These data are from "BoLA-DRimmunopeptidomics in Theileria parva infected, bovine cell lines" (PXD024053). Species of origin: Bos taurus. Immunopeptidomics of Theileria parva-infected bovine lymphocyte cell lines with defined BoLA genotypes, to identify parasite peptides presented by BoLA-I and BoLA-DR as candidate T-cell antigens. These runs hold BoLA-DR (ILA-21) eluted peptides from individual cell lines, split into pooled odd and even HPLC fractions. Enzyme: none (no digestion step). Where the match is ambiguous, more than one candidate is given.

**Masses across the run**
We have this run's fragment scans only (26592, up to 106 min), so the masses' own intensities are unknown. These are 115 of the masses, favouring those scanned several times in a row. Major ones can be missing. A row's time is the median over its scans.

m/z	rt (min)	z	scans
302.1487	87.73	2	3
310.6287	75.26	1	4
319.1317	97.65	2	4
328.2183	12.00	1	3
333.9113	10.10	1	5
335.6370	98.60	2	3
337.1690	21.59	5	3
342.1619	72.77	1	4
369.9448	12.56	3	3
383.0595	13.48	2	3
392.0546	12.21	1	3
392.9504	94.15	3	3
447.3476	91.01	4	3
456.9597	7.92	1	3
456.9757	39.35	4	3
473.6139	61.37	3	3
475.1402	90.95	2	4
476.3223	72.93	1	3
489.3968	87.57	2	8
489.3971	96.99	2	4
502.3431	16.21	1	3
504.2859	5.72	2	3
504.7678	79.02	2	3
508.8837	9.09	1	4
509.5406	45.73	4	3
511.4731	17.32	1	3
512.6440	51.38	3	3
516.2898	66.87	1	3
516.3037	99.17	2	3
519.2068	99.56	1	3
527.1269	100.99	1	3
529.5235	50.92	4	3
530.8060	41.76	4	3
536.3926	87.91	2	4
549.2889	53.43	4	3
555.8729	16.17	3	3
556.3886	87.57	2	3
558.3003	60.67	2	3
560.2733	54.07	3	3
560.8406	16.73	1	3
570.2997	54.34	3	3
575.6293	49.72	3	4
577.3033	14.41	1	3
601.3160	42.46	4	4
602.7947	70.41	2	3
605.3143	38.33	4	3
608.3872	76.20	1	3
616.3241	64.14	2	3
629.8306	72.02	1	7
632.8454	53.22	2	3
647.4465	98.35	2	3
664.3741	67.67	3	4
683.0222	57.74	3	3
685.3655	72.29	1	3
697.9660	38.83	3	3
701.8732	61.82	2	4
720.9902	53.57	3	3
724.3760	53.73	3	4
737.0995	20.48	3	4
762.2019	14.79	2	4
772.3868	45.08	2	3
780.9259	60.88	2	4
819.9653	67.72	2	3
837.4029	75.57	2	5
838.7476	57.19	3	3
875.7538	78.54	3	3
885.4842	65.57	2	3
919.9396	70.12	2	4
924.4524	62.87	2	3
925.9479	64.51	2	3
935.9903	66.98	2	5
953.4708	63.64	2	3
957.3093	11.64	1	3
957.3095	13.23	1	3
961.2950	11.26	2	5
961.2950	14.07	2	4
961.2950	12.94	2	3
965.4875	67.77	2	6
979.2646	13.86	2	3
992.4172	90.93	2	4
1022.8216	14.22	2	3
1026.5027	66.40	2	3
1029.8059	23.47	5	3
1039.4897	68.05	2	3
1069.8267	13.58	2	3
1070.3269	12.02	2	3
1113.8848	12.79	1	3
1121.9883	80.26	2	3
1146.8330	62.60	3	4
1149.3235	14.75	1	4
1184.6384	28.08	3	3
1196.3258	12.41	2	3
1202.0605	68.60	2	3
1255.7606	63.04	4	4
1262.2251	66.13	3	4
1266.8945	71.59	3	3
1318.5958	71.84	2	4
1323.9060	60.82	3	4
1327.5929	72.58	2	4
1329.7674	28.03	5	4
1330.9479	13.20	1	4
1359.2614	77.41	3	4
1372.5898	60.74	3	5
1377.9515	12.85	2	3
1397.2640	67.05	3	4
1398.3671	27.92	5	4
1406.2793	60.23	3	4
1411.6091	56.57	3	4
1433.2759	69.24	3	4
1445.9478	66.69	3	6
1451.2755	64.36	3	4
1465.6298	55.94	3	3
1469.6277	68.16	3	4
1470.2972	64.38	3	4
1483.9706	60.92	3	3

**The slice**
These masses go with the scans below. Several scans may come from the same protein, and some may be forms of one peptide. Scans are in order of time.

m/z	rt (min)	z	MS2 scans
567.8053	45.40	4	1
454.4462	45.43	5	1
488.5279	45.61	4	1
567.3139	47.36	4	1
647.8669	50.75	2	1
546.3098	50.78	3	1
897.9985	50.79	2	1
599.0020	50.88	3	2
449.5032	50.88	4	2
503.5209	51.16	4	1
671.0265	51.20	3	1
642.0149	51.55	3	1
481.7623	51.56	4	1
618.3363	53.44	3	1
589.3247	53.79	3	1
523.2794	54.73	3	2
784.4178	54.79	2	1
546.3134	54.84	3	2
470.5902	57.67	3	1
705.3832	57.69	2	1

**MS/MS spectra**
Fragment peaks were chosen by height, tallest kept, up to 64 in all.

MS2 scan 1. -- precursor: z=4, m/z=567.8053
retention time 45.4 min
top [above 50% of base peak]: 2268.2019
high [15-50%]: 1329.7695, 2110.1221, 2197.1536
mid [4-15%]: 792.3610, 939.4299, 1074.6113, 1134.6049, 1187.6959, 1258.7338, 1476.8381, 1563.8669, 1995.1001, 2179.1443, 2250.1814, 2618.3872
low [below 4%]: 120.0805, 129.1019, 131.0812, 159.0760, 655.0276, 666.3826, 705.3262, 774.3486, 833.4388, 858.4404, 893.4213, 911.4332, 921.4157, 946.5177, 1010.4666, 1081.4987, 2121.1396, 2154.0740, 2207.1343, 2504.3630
Explained peaks:
mz,ion
833.4388,y(7)
946.5177,y(8) +I
1074.6113,y(9) +K
1187.6959,y(10) +I
1258.7338,y(11) +A
1329.7695,y(12) +A
1476.8381,y(13) +F
1563.8669,y(14) +S
1995.1001,y(18)
2110.1221,y(19) +D
2197.1536,y(20) +S
159.0760,b(2) +AS
705.3262,b(7)
792.3610,b(8) +S
939.4299,b(9) +F
1010.4666,b(10) +A
1081.4987,b(11) +A
2121.1396,b(20)
2179.1443,y(20)-H2O
774.3486,b(8)-H2O
921.4157,b(9)-H2O
131.0812,a(2)
911.4332,a(9)
1134.6049,p++
2268.2019,p
120.0805,imm F
Rank 1: ASDGRFASFAAIKINVKESKE, probability 0.99
From: FAT atypical cadherin 1 (FAT1, A0A3Q1M5W5)

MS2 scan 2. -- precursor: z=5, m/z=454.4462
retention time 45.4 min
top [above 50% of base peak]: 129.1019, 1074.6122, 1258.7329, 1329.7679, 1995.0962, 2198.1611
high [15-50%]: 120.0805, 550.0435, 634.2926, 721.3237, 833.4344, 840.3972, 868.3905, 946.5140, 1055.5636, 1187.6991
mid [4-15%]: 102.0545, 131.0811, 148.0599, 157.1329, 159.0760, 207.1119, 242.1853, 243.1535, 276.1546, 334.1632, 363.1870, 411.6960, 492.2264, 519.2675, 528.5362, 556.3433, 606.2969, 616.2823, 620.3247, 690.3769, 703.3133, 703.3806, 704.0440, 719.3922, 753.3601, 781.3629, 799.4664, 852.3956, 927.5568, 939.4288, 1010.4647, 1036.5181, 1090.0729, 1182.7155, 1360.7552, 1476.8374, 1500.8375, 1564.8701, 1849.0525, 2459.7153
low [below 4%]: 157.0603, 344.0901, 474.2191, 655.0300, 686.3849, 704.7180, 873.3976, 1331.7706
Same neutral mass as scan 1, at another charge and at about the same time. Recurring here: scan 1's y(7), y(8), y(9), y(10), y(11), y(12), y(13) and y(18).
Explained peaks:
mz,ion
148.0599,y(1) +E
276.1546,y(2) +K
363.1870,y(3) +S
492.2264,y(4) +E
620.3247,y(5) +K
719.3922,y(6) +V
833.4344,y(7) +N
946.5140,y(8) +I
1074.6122,y(9) +K
1187.6991,y(10) +I
1258.7329,y(11) +A
1329.7679,y(12) +A
1476.8374,y(13) +F
1995.0962,y(18)
1055.5636,y(19)++ +D
704.0440,y(19)+++
159.0760,b(2) +AS
634.2926,b(6)
939.4288,b(9) +ASF
1010.4647,b(10) +A
474.2191,y(4)-H2O
1090.0729,y(20)-H2O++
616.2823,b(6)-H2O
131.0811,a(2)
606.2969,a(6)
242.1853,int(IK)
102.0545,imm E
120.0805,imm F
Rank 1: ASDGRFASFAAIKINVKESKE, probability 0.80 / ASDGRFSAFAAIKINVKESKE, probability 0.15
The order of two neighbouring residues is in doubt.
From: FAT atypical cadherin 1 (FAT1, A0A3Q1M5W5), if the peptide is right

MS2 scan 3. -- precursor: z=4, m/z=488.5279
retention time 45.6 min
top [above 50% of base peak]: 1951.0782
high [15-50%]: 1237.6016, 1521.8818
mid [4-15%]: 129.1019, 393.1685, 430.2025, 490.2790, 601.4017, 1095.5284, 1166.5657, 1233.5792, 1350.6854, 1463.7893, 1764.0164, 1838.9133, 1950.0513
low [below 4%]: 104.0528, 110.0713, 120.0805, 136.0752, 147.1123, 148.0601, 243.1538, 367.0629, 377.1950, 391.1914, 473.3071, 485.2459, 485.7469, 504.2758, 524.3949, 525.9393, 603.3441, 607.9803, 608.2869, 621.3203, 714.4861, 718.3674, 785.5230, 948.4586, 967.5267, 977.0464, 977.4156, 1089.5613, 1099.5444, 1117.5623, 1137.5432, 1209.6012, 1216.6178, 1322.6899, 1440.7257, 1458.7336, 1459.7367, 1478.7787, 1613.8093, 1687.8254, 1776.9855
Explained peaks:
mz,ion
147.1123,y(1) +K
473.3071,y(4) +INV
601.4017,y(5) +K
714.4861,y(6) +I
785.5230,y(7) +A
1521.8818,y(14)
430.2025,b(4)
948.4586,b(9)
1095.5284,b(10) +F
1166.5657,b(11) +A
1237.6016,b(12) +A
1350.6854,b(13) +I
1478.7787,b(14) +K
129.1019,y(1)-H2O
1209.6012,a(12)
1322.6899,a(13)
1951.0782,p
120.0805,imm F
Rank 1: RASDGRFASFAAIKINVK, probability 0.90
From: FAT atypical cadherin 1 (FAT1, A0A3Q1M5W5)

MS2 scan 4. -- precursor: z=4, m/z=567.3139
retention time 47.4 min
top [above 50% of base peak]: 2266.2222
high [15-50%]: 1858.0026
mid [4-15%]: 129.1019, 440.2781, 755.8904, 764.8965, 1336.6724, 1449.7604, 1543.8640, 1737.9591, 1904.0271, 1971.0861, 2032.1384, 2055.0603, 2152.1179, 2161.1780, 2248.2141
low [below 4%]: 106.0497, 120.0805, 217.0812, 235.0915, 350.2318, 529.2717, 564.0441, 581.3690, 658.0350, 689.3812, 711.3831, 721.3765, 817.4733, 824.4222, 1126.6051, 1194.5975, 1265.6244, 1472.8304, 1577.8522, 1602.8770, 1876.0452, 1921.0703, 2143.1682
Explained peaks:
mz,ion
106.0497,y(1) +S
235.0915,y(2) +E
689.3812,y(6)
817.4733,y(7) +K
1737.9591,y(16)
529.2717,b(5)
1194.5975,b(11)
1265.6244,b(12) +A
1336.6724,b(13) +A
1449.7604,b(14) +I
1577.8522,b(15) +K
2032.1384,b(19)
2161.1780,b(20) +E
217.0812,y(2)-H2O
120.0805,b(2)-NH3++
2143.1682,b(20)-H2O
2266.2222,p
Rank 1: VRASDGRFASFAAIKINVKES, probability 0.90
From: FAT atypical cadherin 1 (FAT1, A0A3Q1M5W5)

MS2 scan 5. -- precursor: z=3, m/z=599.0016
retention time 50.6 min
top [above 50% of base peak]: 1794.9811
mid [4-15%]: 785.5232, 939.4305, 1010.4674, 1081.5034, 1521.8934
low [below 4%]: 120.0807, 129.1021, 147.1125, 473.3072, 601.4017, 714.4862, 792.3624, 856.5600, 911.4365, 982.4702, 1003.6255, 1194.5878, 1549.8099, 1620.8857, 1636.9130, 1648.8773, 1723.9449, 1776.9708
Compared with scan 3, the neutral mass is about 156.10 Da lighter. Shared peaks include scan 3's y(1), y(4), y(5), y(6), y(7) and y(14). Moved by the same mass: that scan's b(9) to 792.3624 (b(8) here), b(10) to 939.4305 (b(9) here), b(11) to 1010.4674 (b(10) here), b(12) to 1081.5034 (b(11) here), b(13) to 1194.5878 (b(12) here).
Explained peaks:
mz,ion
147.1125,y(1) +K
473.3072,y(4) +INV
601.4017,y(5) +K
714.4862,y(6) +I
785.5232,y(7) +A
856.5600,y(8) +A
1003.6255,y(9) +F
1521.8934,y(14)
1636.9130,y(15) +D
1723.9449,y(16) +S
792.3624,b(8)
939.4305,b(9) +F
1010.4674,b(10) +A
1081.5034,b(11) +A
1194.5878,b(12) +I
1549.8099,b(15) +KIN
1648.8773,b(16) +V
129.1021,y(1)-H2O
911.4365,a(9)
982.4702,a(10)
1620.8857,a(16)
1794.9811,p
120.0807,imm F
Rank 1: ASDGRFASFAAIKINVK, probability 0.99
From: FAT atypical cadherin 1 (FAT1, A0A3Q1M5W5)

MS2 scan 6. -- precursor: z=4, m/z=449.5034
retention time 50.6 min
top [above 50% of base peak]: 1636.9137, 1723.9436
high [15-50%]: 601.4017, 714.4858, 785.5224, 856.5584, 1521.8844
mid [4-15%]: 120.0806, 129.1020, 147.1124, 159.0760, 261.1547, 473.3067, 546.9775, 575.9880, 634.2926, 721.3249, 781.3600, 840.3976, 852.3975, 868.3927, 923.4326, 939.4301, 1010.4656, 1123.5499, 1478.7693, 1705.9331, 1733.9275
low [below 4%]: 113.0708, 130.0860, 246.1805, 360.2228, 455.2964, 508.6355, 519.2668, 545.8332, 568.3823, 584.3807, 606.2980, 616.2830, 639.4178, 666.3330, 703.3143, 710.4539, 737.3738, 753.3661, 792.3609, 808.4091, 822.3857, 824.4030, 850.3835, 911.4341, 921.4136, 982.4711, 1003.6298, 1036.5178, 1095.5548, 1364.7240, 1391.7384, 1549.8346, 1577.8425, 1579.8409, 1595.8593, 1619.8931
The same neutral mass as scan 5, in a different charge state and at about the same time. The peaks in common include that scan's y(5), y(6), y(7), y(8), y(9), y(14), y(15) and y(16).
Explained peaks:
mz,ion
147.1124,y(1) +K
246.1805,y(2) +V
360.2228,y(3) +N
473.3067,y(4) +I
601.4017,y(5) +K
714.4858,y(6) +I
785.5224,y(7) +A
856.5584,y(8) +A
1003.6298,y(9) +F
545.8332,y(10)++ +S
1521.8844,y(14)
1636.9137,y(15) +D
1723.9436,y(16) +S
159.0760,b(2) +AS
634.2926,b(6)
792.3609,b(8) +AS
939.4301,b(9) +F
1010.4656,b(10) +A
129.1020,y(1)-H2O
130.0860,y(1)-NH3
455.2964,y(4)-H2O
584.3807,y(5)-NH3
1619.8931,y(15)-NH3
1705.9331,y(16)-H2O
616.2830,b(6)-H2O
921.4136,b(9)-H2O
606.2980,a(6)
911.4341,a(9)
982.4711,a(10)
120.0806,imm F
Rank 1: ASDGRFASFAAIKINVK, probability 0.99
From: FAT atypical cadherin 1 (FAT1, A0A3Q1M5W5)

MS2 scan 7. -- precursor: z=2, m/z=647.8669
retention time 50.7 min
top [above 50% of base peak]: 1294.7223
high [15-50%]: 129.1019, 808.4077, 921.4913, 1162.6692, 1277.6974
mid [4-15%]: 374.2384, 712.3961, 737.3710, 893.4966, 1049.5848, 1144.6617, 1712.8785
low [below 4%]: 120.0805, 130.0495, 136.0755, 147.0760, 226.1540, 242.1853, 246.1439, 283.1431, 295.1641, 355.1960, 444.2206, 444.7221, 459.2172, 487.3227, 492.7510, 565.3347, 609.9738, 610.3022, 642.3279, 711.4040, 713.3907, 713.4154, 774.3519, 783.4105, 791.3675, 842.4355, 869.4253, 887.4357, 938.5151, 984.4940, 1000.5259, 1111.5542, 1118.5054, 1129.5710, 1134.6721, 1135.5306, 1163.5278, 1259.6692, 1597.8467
Explained peaks:
mz,ion
246.1439,y(2) +IN
374.2384,y(3) +K
487.3227,y(4) +I
737.3710,b(7)
808.4077,b(8) +A
921.4913,b(9) +I
1049.5848,b(10) +K
1162.6692,b(11) +I
1144.6617,b(11)-H2O
893.4966,a(9)
1134.6721,a(11)
1294.7223,p
120.0805,imm F
Rank 1: GRFASFAAIKIN, probability 0.90
From: FAT atypical cadherin 1 (FAT1, A0A3Q1M5W5)

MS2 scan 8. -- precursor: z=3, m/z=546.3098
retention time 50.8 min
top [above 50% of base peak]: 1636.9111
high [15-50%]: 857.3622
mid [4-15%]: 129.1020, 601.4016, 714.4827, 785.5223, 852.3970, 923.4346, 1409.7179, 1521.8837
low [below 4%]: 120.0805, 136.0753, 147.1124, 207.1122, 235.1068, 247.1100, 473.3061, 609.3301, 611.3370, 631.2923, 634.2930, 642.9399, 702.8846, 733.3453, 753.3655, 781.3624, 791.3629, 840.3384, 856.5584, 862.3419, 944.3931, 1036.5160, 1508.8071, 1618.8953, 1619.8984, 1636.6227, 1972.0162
Relative to scan 5, the neutral mass is about 158.08 Da lighter. Shared peaks include scan 5's y(1), y(4), y(5), y(6), y(7), y(8) and y(14). Shifted by that mass: scan 5's b(8) to 634.2930 (b(6) here), b(9) to 781.3624 (b(7) here), b(10) to 852.3970 (b(8) here), b(11) to 923.4346 (b(9) here), b(12) to 1036.5160 (b(10) here).
Explained peaks:
mz,ion
147.1124,y(1) +K
473.3061,y(4) +INV
601.4016,y(5) +K
714.4827,y(6) +I
785.5223,y(7) +A
856.5584,y(8) +A
1521.8837,y(14)
634.2930,b(6)
781.3624,b(7) +F
852.3970,b(8) +A
923.4346,b(9) +A
1036.5160,b(10) +I
129.1020,y(1)-H2O
753.3655,a(7)
1636.9111,p
120.0805,imm F
Rank 1: DGRFASFAAIKINVK, probability 0.99
From: FAT atypical cadherin 1 (FAT1, A0A3Q1M5W5)

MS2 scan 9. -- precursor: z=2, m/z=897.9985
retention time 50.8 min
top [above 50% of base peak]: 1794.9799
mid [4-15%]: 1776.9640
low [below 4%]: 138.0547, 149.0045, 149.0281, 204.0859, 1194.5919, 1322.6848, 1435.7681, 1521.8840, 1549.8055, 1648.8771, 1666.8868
Same neutral mass as scan 5, at another charge and at about the same time. Recurring here: that scan's b(12), b(15), b(16) and y(14).
Explained peaks:
mz,ion
1521.8840,y(14)
1194.5919,b(12)
1322.6848,b(13) +K
1435.7681,b(14) +I
1549.8055,b(15) +N
1648.8771,b(16) +V
1794.9799,p
Rank 1: ASDGRFASFAAIKINVK, probability 0.90
From: FAT atypical cadherin 1 (FAT1, A0A3Q1M5W5)

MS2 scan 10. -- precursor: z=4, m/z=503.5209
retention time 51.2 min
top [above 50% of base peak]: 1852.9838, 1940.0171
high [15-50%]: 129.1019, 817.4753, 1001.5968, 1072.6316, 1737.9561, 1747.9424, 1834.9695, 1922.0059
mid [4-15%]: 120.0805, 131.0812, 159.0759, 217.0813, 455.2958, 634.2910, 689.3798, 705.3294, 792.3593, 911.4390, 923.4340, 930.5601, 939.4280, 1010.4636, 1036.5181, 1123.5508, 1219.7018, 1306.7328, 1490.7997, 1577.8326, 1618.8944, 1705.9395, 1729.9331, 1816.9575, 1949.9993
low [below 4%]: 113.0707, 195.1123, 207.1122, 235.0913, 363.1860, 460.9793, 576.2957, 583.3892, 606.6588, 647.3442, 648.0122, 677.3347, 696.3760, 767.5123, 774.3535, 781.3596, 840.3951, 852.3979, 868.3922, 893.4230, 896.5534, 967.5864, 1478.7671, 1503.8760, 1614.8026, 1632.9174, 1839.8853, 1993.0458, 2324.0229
Against scan 6, this peptide measures about 216.07 Da heavier. The peaks in common include that scan's b(2), b(6), b(8), b(9) and b(10). Shifted by that mass: that scan's y(1) to 363.1860 (y(3) here), y(3) to 576.2957 (y(5) here), y(4) to 689.3798 (y(6) here), y(5) to 817.4753 (y(7) here), y(6) to 930.5601 (y(8) here).
Explained peaks:
mz,ion
235.0913,y(2) +ES
363.1860,y(3) +K
576.2957,y(5) +NV
689.3798,y(6) +I
817.4753,y(7) +K
930.5601,y(8) +I
1001.5968,y(9) +A
1072.6316,y(10) +A
1219.7018,y(11) +F
1306.7328,y(12) +S
1737.9561,y(16)
1852.9838,y(17) +D
1940.0171,y(18) +S
647.3442,y(18)+++
159.0759,b(2) +AS
634.2910,b(6)
705.3294,b(7) +A
792.3593,b(8) +S
939.4280,b(9) +F
1010.4636,b(10) +A
217.0813,y(2)-H2O
1834.9695,y(17)-H2O
1922.0059,y(18)-H2O
774.3535,b(8)-H2O
131.0812,a(2)
677.3347,a(7)
911.4390,a(9)
455.2958,int(KINV)
120.0805,imm F
Rank 1: ASDGRFASFAAIKINVKES, probability 0.99
From: FAT atypical cadherin 1 (FAT1, A0A3Q1M5W5)

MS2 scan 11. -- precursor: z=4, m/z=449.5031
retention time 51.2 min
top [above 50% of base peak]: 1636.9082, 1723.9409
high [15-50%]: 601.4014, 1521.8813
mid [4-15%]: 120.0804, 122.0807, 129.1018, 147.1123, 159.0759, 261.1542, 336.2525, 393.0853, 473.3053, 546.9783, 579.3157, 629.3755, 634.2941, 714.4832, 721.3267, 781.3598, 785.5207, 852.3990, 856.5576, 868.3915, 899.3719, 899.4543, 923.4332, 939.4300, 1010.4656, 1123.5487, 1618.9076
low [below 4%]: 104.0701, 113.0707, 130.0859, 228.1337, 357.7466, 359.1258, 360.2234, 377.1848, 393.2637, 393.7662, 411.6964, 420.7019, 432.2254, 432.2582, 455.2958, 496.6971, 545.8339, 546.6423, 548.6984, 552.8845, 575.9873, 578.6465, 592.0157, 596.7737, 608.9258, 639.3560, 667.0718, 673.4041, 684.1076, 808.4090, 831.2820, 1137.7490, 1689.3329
Same neutral mass as scan 5, in a different charge state. Shared peaks include scan 5's y(4), y(5), y(6), y(7), y(8), y(14), y(15) and y(16).
Explained peaks:
mz,ion
147.1123,y(1) +K
360.2234,y(3) +NV
473.3053,y(4) +I
601.4014,y(5) +K
714.4832,y(6) +I
357.7466,y(6)++
785.5207,y(7) +A
393.2637,y(7)++
856.5576,y(8) +A
545.8339,y(10)++ +SF
1521.8813,y(14)
1636.9082,y(15) +D
1723.9409,y(16) +S
159.0759,b(2) +AS
634.2941,b(6)
939.4300,b(9) +ASF
1010.4656,b(10) +A
129.1018,y(1)-H2O
130.0859,y(1)-NH3
455.2958,y(4)-H2O
1618.9076,y(15)-H2O
228.1337,int(IN)
120.0804,imm F
Rank 1: ASDGRFASFAAIKINVK, probability 0.99
From: FAT atypical cadherin 1 (FAT1, A0A3Q1M5W5)

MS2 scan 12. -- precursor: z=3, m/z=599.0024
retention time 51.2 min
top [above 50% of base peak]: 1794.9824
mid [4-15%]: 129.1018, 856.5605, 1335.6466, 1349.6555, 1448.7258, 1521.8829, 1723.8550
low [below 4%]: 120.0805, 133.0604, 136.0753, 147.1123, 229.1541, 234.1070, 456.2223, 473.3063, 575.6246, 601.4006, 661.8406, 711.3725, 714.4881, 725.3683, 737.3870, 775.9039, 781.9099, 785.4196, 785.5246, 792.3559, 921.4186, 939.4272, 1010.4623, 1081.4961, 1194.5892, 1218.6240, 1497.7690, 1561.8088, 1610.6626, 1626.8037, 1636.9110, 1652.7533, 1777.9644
The same neutral mass as scan 6, in a different charge state. The peaks in common include scan 6's y(1), y(4), y(5), y(6), y(7), y(8), y(14) and y(15).
Explained peaks:
mz,ion
147.1123,y(1) +K
473.3063,y(4) +INV
601.4006,y(5) +K
714.4881,y(6) +I
785.5246,y(7) +A
856.5605,y(8) +A
1521.8829,y(14)
1636.9110,y(15) +D
792.3559,b(8)
939.4272,b(9) +F
1010.4623,b(10) +A
1081.4961,b(11) +A
1194.5892,b(12) +I
661.8406,b(13)++ +K
129.1018,y(1)-H2O
229.1541,y(2)-NH3
921.4186,b(9)-H2O
1794.9824,p
120.0805,imm F
Rank 1: ASDGRFASFAAIKINVK, probability 0.99
From: FAT atypical cadherin 1 (FAT1, A0A3Q1M5W5)

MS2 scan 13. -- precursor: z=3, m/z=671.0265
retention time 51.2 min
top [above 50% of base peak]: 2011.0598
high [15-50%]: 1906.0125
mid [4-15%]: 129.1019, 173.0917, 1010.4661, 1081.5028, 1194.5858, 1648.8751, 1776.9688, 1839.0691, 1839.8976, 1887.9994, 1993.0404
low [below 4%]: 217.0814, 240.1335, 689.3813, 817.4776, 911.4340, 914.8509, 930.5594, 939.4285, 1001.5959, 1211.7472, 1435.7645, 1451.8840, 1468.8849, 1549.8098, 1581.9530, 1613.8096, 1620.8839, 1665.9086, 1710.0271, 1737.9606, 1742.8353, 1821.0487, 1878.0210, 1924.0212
The same neutral mass as scan 10, in a different charge state and at about the same time. Shared peaks include that scan's b(9), b(10), y(6), y(7), y(8), y(9) and y(16).
Explained peaks:
mz,ion
689.3813,y(6)
817.4776,y(7) +K
930.5594,y(8) +I
1001.5959,y(9) +A
1737.9606,y(16)
939.4285,b(9)
1010.4661,b(10) +A
1081.5028,b(11) +A
1194.5858,b(12) +I
1435.7645,b(14) +KI
1549.8098,b(15) +N
1648.8751,b(16) +V
1776.9688,b(17) +K
1906.0125,b(18) +E
217.0814,y(2)-H2O
173.0917,y(3)-H2O++
1887.9994,b(18)-H2O
911.4340,a(9)
1620.8839,a(16)
1878.0210,a(18)
2011.0598,p
Rank 1: ASDGRFASFAAIKINVKES, probability 0.99
From: FAT atypical cadherin 1 (FAT1, A0A3Q1M5W5)

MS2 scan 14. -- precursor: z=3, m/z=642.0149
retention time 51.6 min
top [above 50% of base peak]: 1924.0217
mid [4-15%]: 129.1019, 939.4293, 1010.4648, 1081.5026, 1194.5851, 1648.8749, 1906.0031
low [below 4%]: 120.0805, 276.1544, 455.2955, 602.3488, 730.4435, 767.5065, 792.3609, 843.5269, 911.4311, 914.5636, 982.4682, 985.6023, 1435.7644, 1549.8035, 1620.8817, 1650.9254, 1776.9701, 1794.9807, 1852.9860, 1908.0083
Against scan 10, the neutral mass is about 87.03 Da lighter. The peaks in common include scan 10's b(8), b(9) and b(10). Shifted by that mass: that scan's y(3) to 276.1544 (y(2) here), y(6) to 602.3488 (y(5) here), y(7) to 730.4435 (y(6) here), y(8) to 843.5269 (y(7) here), y(9) to 914.5636 (y(8) here).
Explained peaks:
mz,ion
276.1544,y(2) +KE
602.3488,y(5) +INV
730.4435,y(6) +K
843.5269,y(7) +I
914.5636,y(8) +A
985.6023,y(9) +A
1650.9254,y(15)
1852.9860,y(17) +SD
792.3609,b(8)
939.4293,b(9) +F
1010.4648,b(10) +A
1081.5026,b(11) +A
1194.5851,b(12) +I
1435.7644,b(14) +KI
1549.8035,b(15) +N
1648.8749,b(16) +V
1776.9701,b(17) +K
911.4311,a(9)
982.4682,a(10)
1620.8817,a(16)
1924.0217,p
455.2955,int(KINV)
120.0805,imm F
Rank 1: ASDGRFASFAAIKINVKE, probability 0.99
From: FAT atypical cadherin 1 (FAT1, A0A3Q1M5W5)

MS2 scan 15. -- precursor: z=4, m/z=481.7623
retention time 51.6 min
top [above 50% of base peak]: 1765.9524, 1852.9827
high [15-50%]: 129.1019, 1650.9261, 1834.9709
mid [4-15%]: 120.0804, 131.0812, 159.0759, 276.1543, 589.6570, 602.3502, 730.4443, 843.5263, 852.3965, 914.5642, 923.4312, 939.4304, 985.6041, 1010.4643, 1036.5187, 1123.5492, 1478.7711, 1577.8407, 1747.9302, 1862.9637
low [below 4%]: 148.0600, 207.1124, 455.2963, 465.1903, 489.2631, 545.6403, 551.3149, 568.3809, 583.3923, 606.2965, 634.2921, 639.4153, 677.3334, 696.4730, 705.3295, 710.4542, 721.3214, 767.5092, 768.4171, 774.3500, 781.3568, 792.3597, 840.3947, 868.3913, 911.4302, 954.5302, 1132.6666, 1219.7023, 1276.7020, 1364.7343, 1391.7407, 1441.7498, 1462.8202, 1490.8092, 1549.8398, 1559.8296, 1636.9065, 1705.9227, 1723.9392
The same neutral mass as scan 14, at another charge and at about the same time. Shared peaks include that scan's y(2), y(5), y(6), y(7), y(8), y(9), y(15) and y(17).
Explained peaks:
mz,ion
148.0600,y(1) +E
276.1543,y(2) +K
489.2631,y(4) +NV
602.3502,y(5) +I
730.4443,y(6) +K
843.5263,y(7) +I
914.5642,y(8) +A
985.6041,y(9) +A
1132.6666,y(10) +F
1219.7023,y(11) +S
1650.9261,y(15)
1765.9524,y(16) +D
1852.9827,y(17) +S
159.0759,b(2) +AS
634.2921,b(6)
705.3295,b(7) +A
792.3597,b(8) +S
939.4304,b(9) +F
1010.4643,b(10) +A
1747.9302,y(16)-H2O
1834.9709,y(17)-H2O
774.3500,b(8)-H2O
131.0812,a(2)
606.2965,a(6)
677.3334,a(7)
911.4302,a(9)
455.2963,int(KINV)
120.0804,imm F
Rank 1: ASDGRFASFAAIKINVKE, probability 0.99
From: FAT atypical cadherin 1 (FAT1, A0A3Q1M5W5)

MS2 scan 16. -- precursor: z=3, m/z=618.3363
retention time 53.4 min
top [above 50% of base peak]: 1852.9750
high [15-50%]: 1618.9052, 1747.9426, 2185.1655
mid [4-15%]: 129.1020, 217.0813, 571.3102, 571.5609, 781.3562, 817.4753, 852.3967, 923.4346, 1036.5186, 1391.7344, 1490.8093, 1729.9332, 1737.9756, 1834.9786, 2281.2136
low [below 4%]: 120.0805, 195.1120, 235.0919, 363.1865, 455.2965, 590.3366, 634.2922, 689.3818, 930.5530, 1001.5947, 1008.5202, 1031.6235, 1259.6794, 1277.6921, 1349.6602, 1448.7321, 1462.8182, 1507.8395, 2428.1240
Relative to scan 10, the neutral mass is about 158.07 Da lighter. The peaks in common include scan 10's y(2), y(3), y(6), y(7), y(8) and y(9). Shifted by that mass: that scan's b(8) to 634.2922 (b(6) here), b(9) to 781.3562 (b(7) here), b(10) to 852.3967 (b(8) here).
Explained peaks:
mz,ion
235.0919,y(2) +ES
363.1865,y(3) +K
689.3818,y(6) +INV
817.4753,y(7) +K
930.5530,y(8) +I
1001.5947,y(9) +A
634.2922,b(6)
781.3562,b(7) +F
852.3967,b(8) +A
923.4346,b(9) +A
1036.5186,b(10) +I
1277.6921,b(12) +KI
1391.7344,b(13) +N
1490.8093,b(14) +V
1618.9052,b(15) +K
1747.9426,b(16) +E
217.0813,y(2)-H2O
1259.6794,b(12)-H2O
1729.9332,b(16)-H2O
1008.5202,a(10)
1462.8182,a(14)
1852.9750,p
455.2965,int(KINV)
120.0805,imm F
Rank 1: DGRFASFAAIKINVKES, probability 0.99
From: FAT atypical cadherin 1 (FAT1, A0A3Q1M5W5)

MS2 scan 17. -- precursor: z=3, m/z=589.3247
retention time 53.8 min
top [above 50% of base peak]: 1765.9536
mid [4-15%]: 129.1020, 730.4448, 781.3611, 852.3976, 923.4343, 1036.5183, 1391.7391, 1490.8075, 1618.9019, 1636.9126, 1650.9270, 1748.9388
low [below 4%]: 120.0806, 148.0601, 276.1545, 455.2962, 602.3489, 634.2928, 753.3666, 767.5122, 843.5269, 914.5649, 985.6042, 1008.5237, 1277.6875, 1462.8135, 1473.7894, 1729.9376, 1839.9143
Compared with scan 16, this peptide measures about 87.03 Da lighter. Shared peaks include that scan's b(7), b(8), b(9), b(10), b(12), b(13), b(14) and b(15). Moved by the same mass: that scan's y(2) to 148.0601 (y(1) here), y(3) to 276.1545 (y(2) here), y(6) to 602.3489 (y(5) here), y(7) to 730.4448 (y(6) here), y(8) to 843.5269 (y(7) here).
Explained peaks:
mz,ion
148.0601,y(1) +E
276.1545,y(2) +K
602.3489,y(5) +INV
730.4448,y(6) +K
843.5269,y(7) +I
914.5649,y(8) +A
985.6042,y(9) +A
1650.9270,y(15)
634.2928,b(6)
781.3611,b(7) +F
852.3976,b(8) +A
923.4343,b(9) +A
1036.5183,b(10) +I
1277.6875,b(12) +KI
1391.7391,b(13) +N
1490.8075,b(14) +V
1618.9019,b(15) +K
1473.7894,b(14)-NH3
753.3666,a(7)
1008.5237,a(10)
1462.8135,a(14)
1765.9536,p
455.2962,int(KINV)
120.0806,imm F
Rank 1: DGRFASFAAIKINVKE, probability 0.99
From: FAT atypical cadherin 1 (FAT1, A0A3Q1M5W5)

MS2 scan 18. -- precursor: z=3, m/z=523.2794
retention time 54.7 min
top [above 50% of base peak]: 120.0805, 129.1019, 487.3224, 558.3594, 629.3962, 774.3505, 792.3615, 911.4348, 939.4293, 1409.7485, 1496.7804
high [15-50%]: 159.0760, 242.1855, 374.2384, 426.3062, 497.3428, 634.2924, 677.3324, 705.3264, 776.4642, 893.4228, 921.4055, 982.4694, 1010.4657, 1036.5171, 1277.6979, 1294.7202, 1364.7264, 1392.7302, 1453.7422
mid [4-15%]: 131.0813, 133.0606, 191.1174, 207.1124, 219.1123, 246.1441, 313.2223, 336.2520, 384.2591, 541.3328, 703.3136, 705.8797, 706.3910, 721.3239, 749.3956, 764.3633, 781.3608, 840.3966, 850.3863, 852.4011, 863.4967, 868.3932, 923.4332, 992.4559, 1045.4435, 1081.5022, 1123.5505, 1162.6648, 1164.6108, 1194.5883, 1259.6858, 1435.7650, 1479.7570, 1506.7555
Compared with scan 9, the neutral mass is about 227.17 Da lighter. The peaks in common include that scan's b(12) and b(14). Moved by the same mass: scan 9's y(14) to 1294.7202 (y(12) here).
Explained peaks:
mz,ion
133.0606,y(1) +N
246.1441,y(2) +I
374.2384,y(3) +K
487.3224,y(4) +I
558.3594,y(5) +A
629.3962,y(6) +A
776.4642,y(7) +F
863.4967,y(8) +S
1294.7202,y(12)
1409.7485,y(13) +D
1496.7804,y(14) +S
159.0760,b(2) +AS
634.2924,b(6)
705.3264,b(7) +A
792.3615,b(8) +S
939.4293,b(9) +F
1010.4657,b(10) +A
1081.5022,b(11) +A
1194.5883,b(12) +I
1435.7650,b(14) +KI
541.3328,y(5)-NH3
1277.6979,y(12)-NH3
1392.7302,y(13)-NH3
1479.7570,y(14)-NH3
774.3505,b(8)-H2O
992.4559,b(10)-H2O
131.0813,a(2)
677.3324,a(7)
764.3633,a(8)
911.4348,a(9)
982.4694,a(10)
191.1174,int(FA-CO)
219.1123,int(FA)
242.1855,int(IK)
313.2223,int(AIK)
384.2591,int(AAIK)
426.3062,int(AIKI)
120.0805,imm F
Rank 1: ASDGRFASFAAIKIN, probability 0.99
From: FAT atypical cadherin 1 (FAT1, A0A3Q1M5W5)

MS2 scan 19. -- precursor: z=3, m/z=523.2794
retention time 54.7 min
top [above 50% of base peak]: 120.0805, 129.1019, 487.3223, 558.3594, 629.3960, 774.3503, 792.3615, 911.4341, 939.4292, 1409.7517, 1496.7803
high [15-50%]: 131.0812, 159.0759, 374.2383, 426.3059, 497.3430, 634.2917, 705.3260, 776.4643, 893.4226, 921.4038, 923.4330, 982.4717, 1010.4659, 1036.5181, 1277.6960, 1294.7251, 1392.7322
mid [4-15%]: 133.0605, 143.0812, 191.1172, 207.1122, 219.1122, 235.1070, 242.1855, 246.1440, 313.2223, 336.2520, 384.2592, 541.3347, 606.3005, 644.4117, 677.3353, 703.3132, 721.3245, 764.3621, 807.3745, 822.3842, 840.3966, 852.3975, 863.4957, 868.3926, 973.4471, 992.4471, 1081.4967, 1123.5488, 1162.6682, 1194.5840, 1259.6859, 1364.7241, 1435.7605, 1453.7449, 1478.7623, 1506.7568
The same precursor as scan 18 and at about the same time. Shared peaks include that scan's y(4), y(5), y(6), y(7), y(8), y(12), y(13) and y(14).
Explained peaks:
mz,ion
133.0605,y(1) +N
246.1440,y(2) +I
374.2383,y(3) +K
487.3223,y(4) +I
558.3594,y(5) +A
629.3960,y(6) +A
776.4643,y(7) +F
863.4957,y(8) +S
1294.7251,y(12)
1409.7517,y(13) +D
1496.7803,y(14) +S
159.0759,b(2) +AS
634.2917,b(6)
705.3260,b(7) +A
792.3615,b(8) +S
939.4292,b(9) +F
1010.4659,b(10) +A
1081.4967,b(11) +A
1194.5840,b(12) +I
1435.7605,b(14) +KI
541.3347,y(5)-NH3
1277.6960,y(12)-NH3
1392.7322,y(13)-NH3
1478.7623,y(14)-H2O
774.3503,b(8)-H2O
992.4471,b(10)-H2O
131.0812,a(2)
606.3005,a(6)
677.3353,a(7)
764.3621,a(8)
911.4341,a(9)
982.4717,a(10)
143.0812,int(AA)
191.1172,int(FA-CO)
207.1122,int(SF-CO)
219.1122,int(FA)
235.1070,int(SF)
242.1855,int(IK)
313.2223,int(AIK)
384.2592,int(AAIK)
426.3059,int(AIKI)
120.0805,imm F
Rank 1: ASDGRFASFAAIKIN, probability 0.99
From: FAT atypical cadherin 1 (FAT1, A0A3Q1M5W5)

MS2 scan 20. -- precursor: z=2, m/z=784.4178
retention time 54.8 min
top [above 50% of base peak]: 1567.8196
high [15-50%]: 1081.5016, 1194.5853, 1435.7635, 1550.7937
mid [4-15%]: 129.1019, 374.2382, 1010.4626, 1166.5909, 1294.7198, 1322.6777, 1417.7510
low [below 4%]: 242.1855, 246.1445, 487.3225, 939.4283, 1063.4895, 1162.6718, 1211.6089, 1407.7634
Same neutral mass as scan 18, at another charge and at about the same time. Shared peaks include scan 18's b(10), b(11), b(12), b(14), y(2), y(3), y(4) and y(12).
Explained peaks:
mz,ion
246.1445,y(2) +IN
374.2382,y(3) +K
487.3225,y(4) +I
1294.7198,y(12)
939.4283,b(9)
1010.4626,b(10) +A
1081.5016,b(11) +A
1194.5853,b(12) +I
1322.6777,b(13) +K
1435.7635,b(14) +I
1063.4895,b(11)-H2O
1417.7510,b(14)-H2O
1166.5909,a(12)
1407.7634,a(14)
1567.8196,p
242.1855,int(IK)
Rank 1: ASDGRFASFAAIKIN, probability 0.99
From: FAT atypical cadherin 1 (FAT1, A0A3Q1M5W5)

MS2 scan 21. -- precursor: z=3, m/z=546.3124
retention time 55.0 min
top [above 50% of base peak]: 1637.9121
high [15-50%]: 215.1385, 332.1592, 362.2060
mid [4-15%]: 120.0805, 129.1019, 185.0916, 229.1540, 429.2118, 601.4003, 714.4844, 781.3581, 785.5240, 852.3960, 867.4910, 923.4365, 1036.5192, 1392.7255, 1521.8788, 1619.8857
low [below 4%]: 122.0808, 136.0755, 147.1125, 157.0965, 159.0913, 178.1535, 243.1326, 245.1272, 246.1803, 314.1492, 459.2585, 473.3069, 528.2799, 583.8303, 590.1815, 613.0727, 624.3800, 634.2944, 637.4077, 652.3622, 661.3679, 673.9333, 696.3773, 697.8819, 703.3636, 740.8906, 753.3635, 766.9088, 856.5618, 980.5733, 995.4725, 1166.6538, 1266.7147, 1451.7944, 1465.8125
Same precursor as scan 8, but 4 min later. Recurring here: that scan's b(10), y(1), y(4), y(5), y(6), y(7), y(8) and y(14).
Explained peaks:
mz,ion
147.1125,y(1) +K
246.1803,y(2) +V
473.3069,y(4) +IN
601.4003,y(5) +K
714.4844,y(6) +I
785.5240,y(7) +A
856.5618,y(8) +A
1521.8788,y(14)
634.2944,b(6)
781.3581,b(7) +F
852.3960,b(8) +A
923.4365,b(9) +A
1036.5192,b(10) +I
696.3773,b(13)++ +KIN
129.1019,y(1)-H2O
229.1540,y(2)-NH3
753.3635,a(7)
120.0805,imm F
Rank 1: DGRFASFAAIKINVK, probability 0.99
From: FAT atypical cadherin 1 (FAT1, A0A3Q1M5W5)

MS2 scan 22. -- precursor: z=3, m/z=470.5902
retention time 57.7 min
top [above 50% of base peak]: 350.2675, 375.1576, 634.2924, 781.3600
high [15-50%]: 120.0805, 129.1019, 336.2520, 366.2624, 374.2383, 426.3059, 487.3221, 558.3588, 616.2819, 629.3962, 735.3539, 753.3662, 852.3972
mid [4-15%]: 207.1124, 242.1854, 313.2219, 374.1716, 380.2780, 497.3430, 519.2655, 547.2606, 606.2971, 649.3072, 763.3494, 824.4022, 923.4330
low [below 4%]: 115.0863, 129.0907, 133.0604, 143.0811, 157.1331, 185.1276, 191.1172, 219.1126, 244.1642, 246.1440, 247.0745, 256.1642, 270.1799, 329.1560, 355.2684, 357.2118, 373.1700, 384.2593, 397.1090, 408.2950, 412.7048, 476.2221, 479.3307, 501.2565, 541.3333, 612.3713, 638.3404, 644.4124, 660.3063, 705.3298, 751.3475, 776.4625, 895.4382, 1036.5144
Relative to scan 7, the neutral mass is about 115.03 Da heavier. Recurring here: that scan's y(2), y(3) and y(4). Shifted by that mass: scan 7's b(7) to 852.3972 (b(8) here), b(8) to 923.4330 (b(9) here), b(9) to 1036.5144 (b(10) here).
Explained peaks:
mz,ion
133.0604,y(1) +N
246.1440,y(2) +I
374.2383,y(3) +K
487.3221,y(4) +I
244.1642,y(4)++
558.3588,y(5) +A
629.3962,y(6) +A
776.4625,y(7) +F
329.1560,b(3) +DGR
476.2221,b(4) +F
547.2606,b(5) +A
634.2924,b(6) +S
781.3600,b(7) +F
852.3972,b(8) +A
923.4330,b(9) +A
1036.5144,b(10) +I
357.2118,y(3)-NH3
541.3333,y(5)-NH3
612.3713,y(6)-NH3
616.2819,b(6)-H2O
763.3494,b(7)-H2O
519.2655,a(5)
606.2971,a(6)
753.3662,a(7)
824.4022,a(8)
895.4382,a(9)
115.0863,int(AA-CO)
143.0811,int(AA)
157.1331,int(AI-CO)
185.1276,int(AI)
191.1172,int(FA-CO)
219.1126,int(FA)
242.1854,int(IK)
256.1642,int(AAI)
313.2219,int(AIK)
355.2684,int(IKI)
384.2593,int(AAIK)
426.3059,int(AIKI)
120.0805,imm F
Rank 1: DGRFASFAAIKIN, probability 0.99
From: FAT atypical cadherin 1 (FAT1, A0A3Q1M5W5)

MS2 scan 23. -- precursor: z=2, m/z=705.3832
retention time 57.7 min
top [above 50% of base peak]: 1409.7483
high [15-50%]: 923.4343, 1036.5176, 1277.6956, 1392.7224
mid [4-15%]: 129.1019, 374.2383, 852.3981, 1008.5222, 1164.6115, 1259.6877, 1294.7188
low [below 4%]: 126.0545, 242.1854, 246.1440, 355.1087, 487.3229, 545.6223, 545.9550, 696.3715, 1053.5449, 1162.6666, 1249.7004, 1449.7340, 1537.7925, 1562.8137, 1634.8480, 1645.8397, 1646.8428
Same neutral mass as scan 22, in a different charge state and at about the same time. Recurring here: that scan's b(8), b(9), b(10), y(2), y(3) and y(4).
Explained peaks:
mz,ion
246.1440,y(2) +IN
374.2383,y(3) +K
487.3229,y(4) +I
1294.7188,y(12)
852.3981,b(8)
923.4343,b(9) +A
1036.5176,b(10) +I
1164.6115,b(11) +K
1277.6956,b(12) +I
1259.6877,b(12)-H2O
1008.5222,a(10)
1249.7004,a(12)
696.3715,p-H2O++
1409.7483,p
242.1854,int(IK)
Rank 1: DGRFASFAAIKIN, probability 0.99
From: FAT atypical cadherin 1 (FAT1, A0A3Q1M5W5)

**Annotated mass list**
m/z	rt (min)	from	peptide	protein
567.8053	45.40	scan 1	ASDGRFASFAAIKINVKESKE	FAT1
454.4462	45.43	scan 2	ASDGRFASFAAIKINVKESKE (uncertain)	FAT1, if the peptide is right
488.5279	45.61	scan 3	RASDGRFASFAAIKINVK	FAT1
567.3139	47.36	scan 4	VRASDGRFASFAAIKINVKES	FAT1
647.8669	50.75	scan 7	GRFASFAAIKIN	FAT1
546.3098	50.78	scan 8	DGRFASFAAIKINVK	FAT1
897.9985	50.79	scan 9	ASDGRFASFAAIKINVK	FAT1
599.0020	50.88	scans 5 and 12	ASDGRFASFAAIKINVK	FAT1
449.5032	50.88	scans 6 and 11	ASDGRFASFAAIKINVK	FAT1
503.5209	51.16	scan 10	ASDGRFASFAAIKINVKES	FAT1
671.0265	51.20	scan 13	ASDGRFASFAAIKINVKES	FAT1
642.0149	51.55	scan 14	ASDGRFASFAAIKINVKE	FAT1
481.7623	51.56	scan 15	ASDGRFASFAAIKINVKE	FAT1
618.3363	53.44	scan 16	DGRFASFAAIKINVKES	FAT1
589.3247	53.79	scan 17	DGRFASFAAIKINVKE	FAT1
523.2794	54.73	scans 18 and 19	ASDGRFASFAAIKIN	FAT1
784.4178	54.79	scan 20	ASDGRFASFAAIKIN	FAT1
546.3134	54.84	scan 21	DGRFASFAAIKINVK	FAT1
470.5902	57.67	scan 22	DGRFASFAAIKIN	FAT1
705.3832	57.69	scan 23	DGRFASFAAIKIN	FAT1

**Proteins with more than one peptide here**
- Scans 1, 3, 4, 5, 6, 7, 8, 9, 10, 11, 12, 13, 14, 15, 16, 17, 18, 19, 20, 21, 22 and 23: 12 peptides of FAT atypical cadherin 1 (FAT1, A0A3Q1M5W5). These scans cover residues 1952-1974 of its 4600 residues. Scan 2 may belong here too.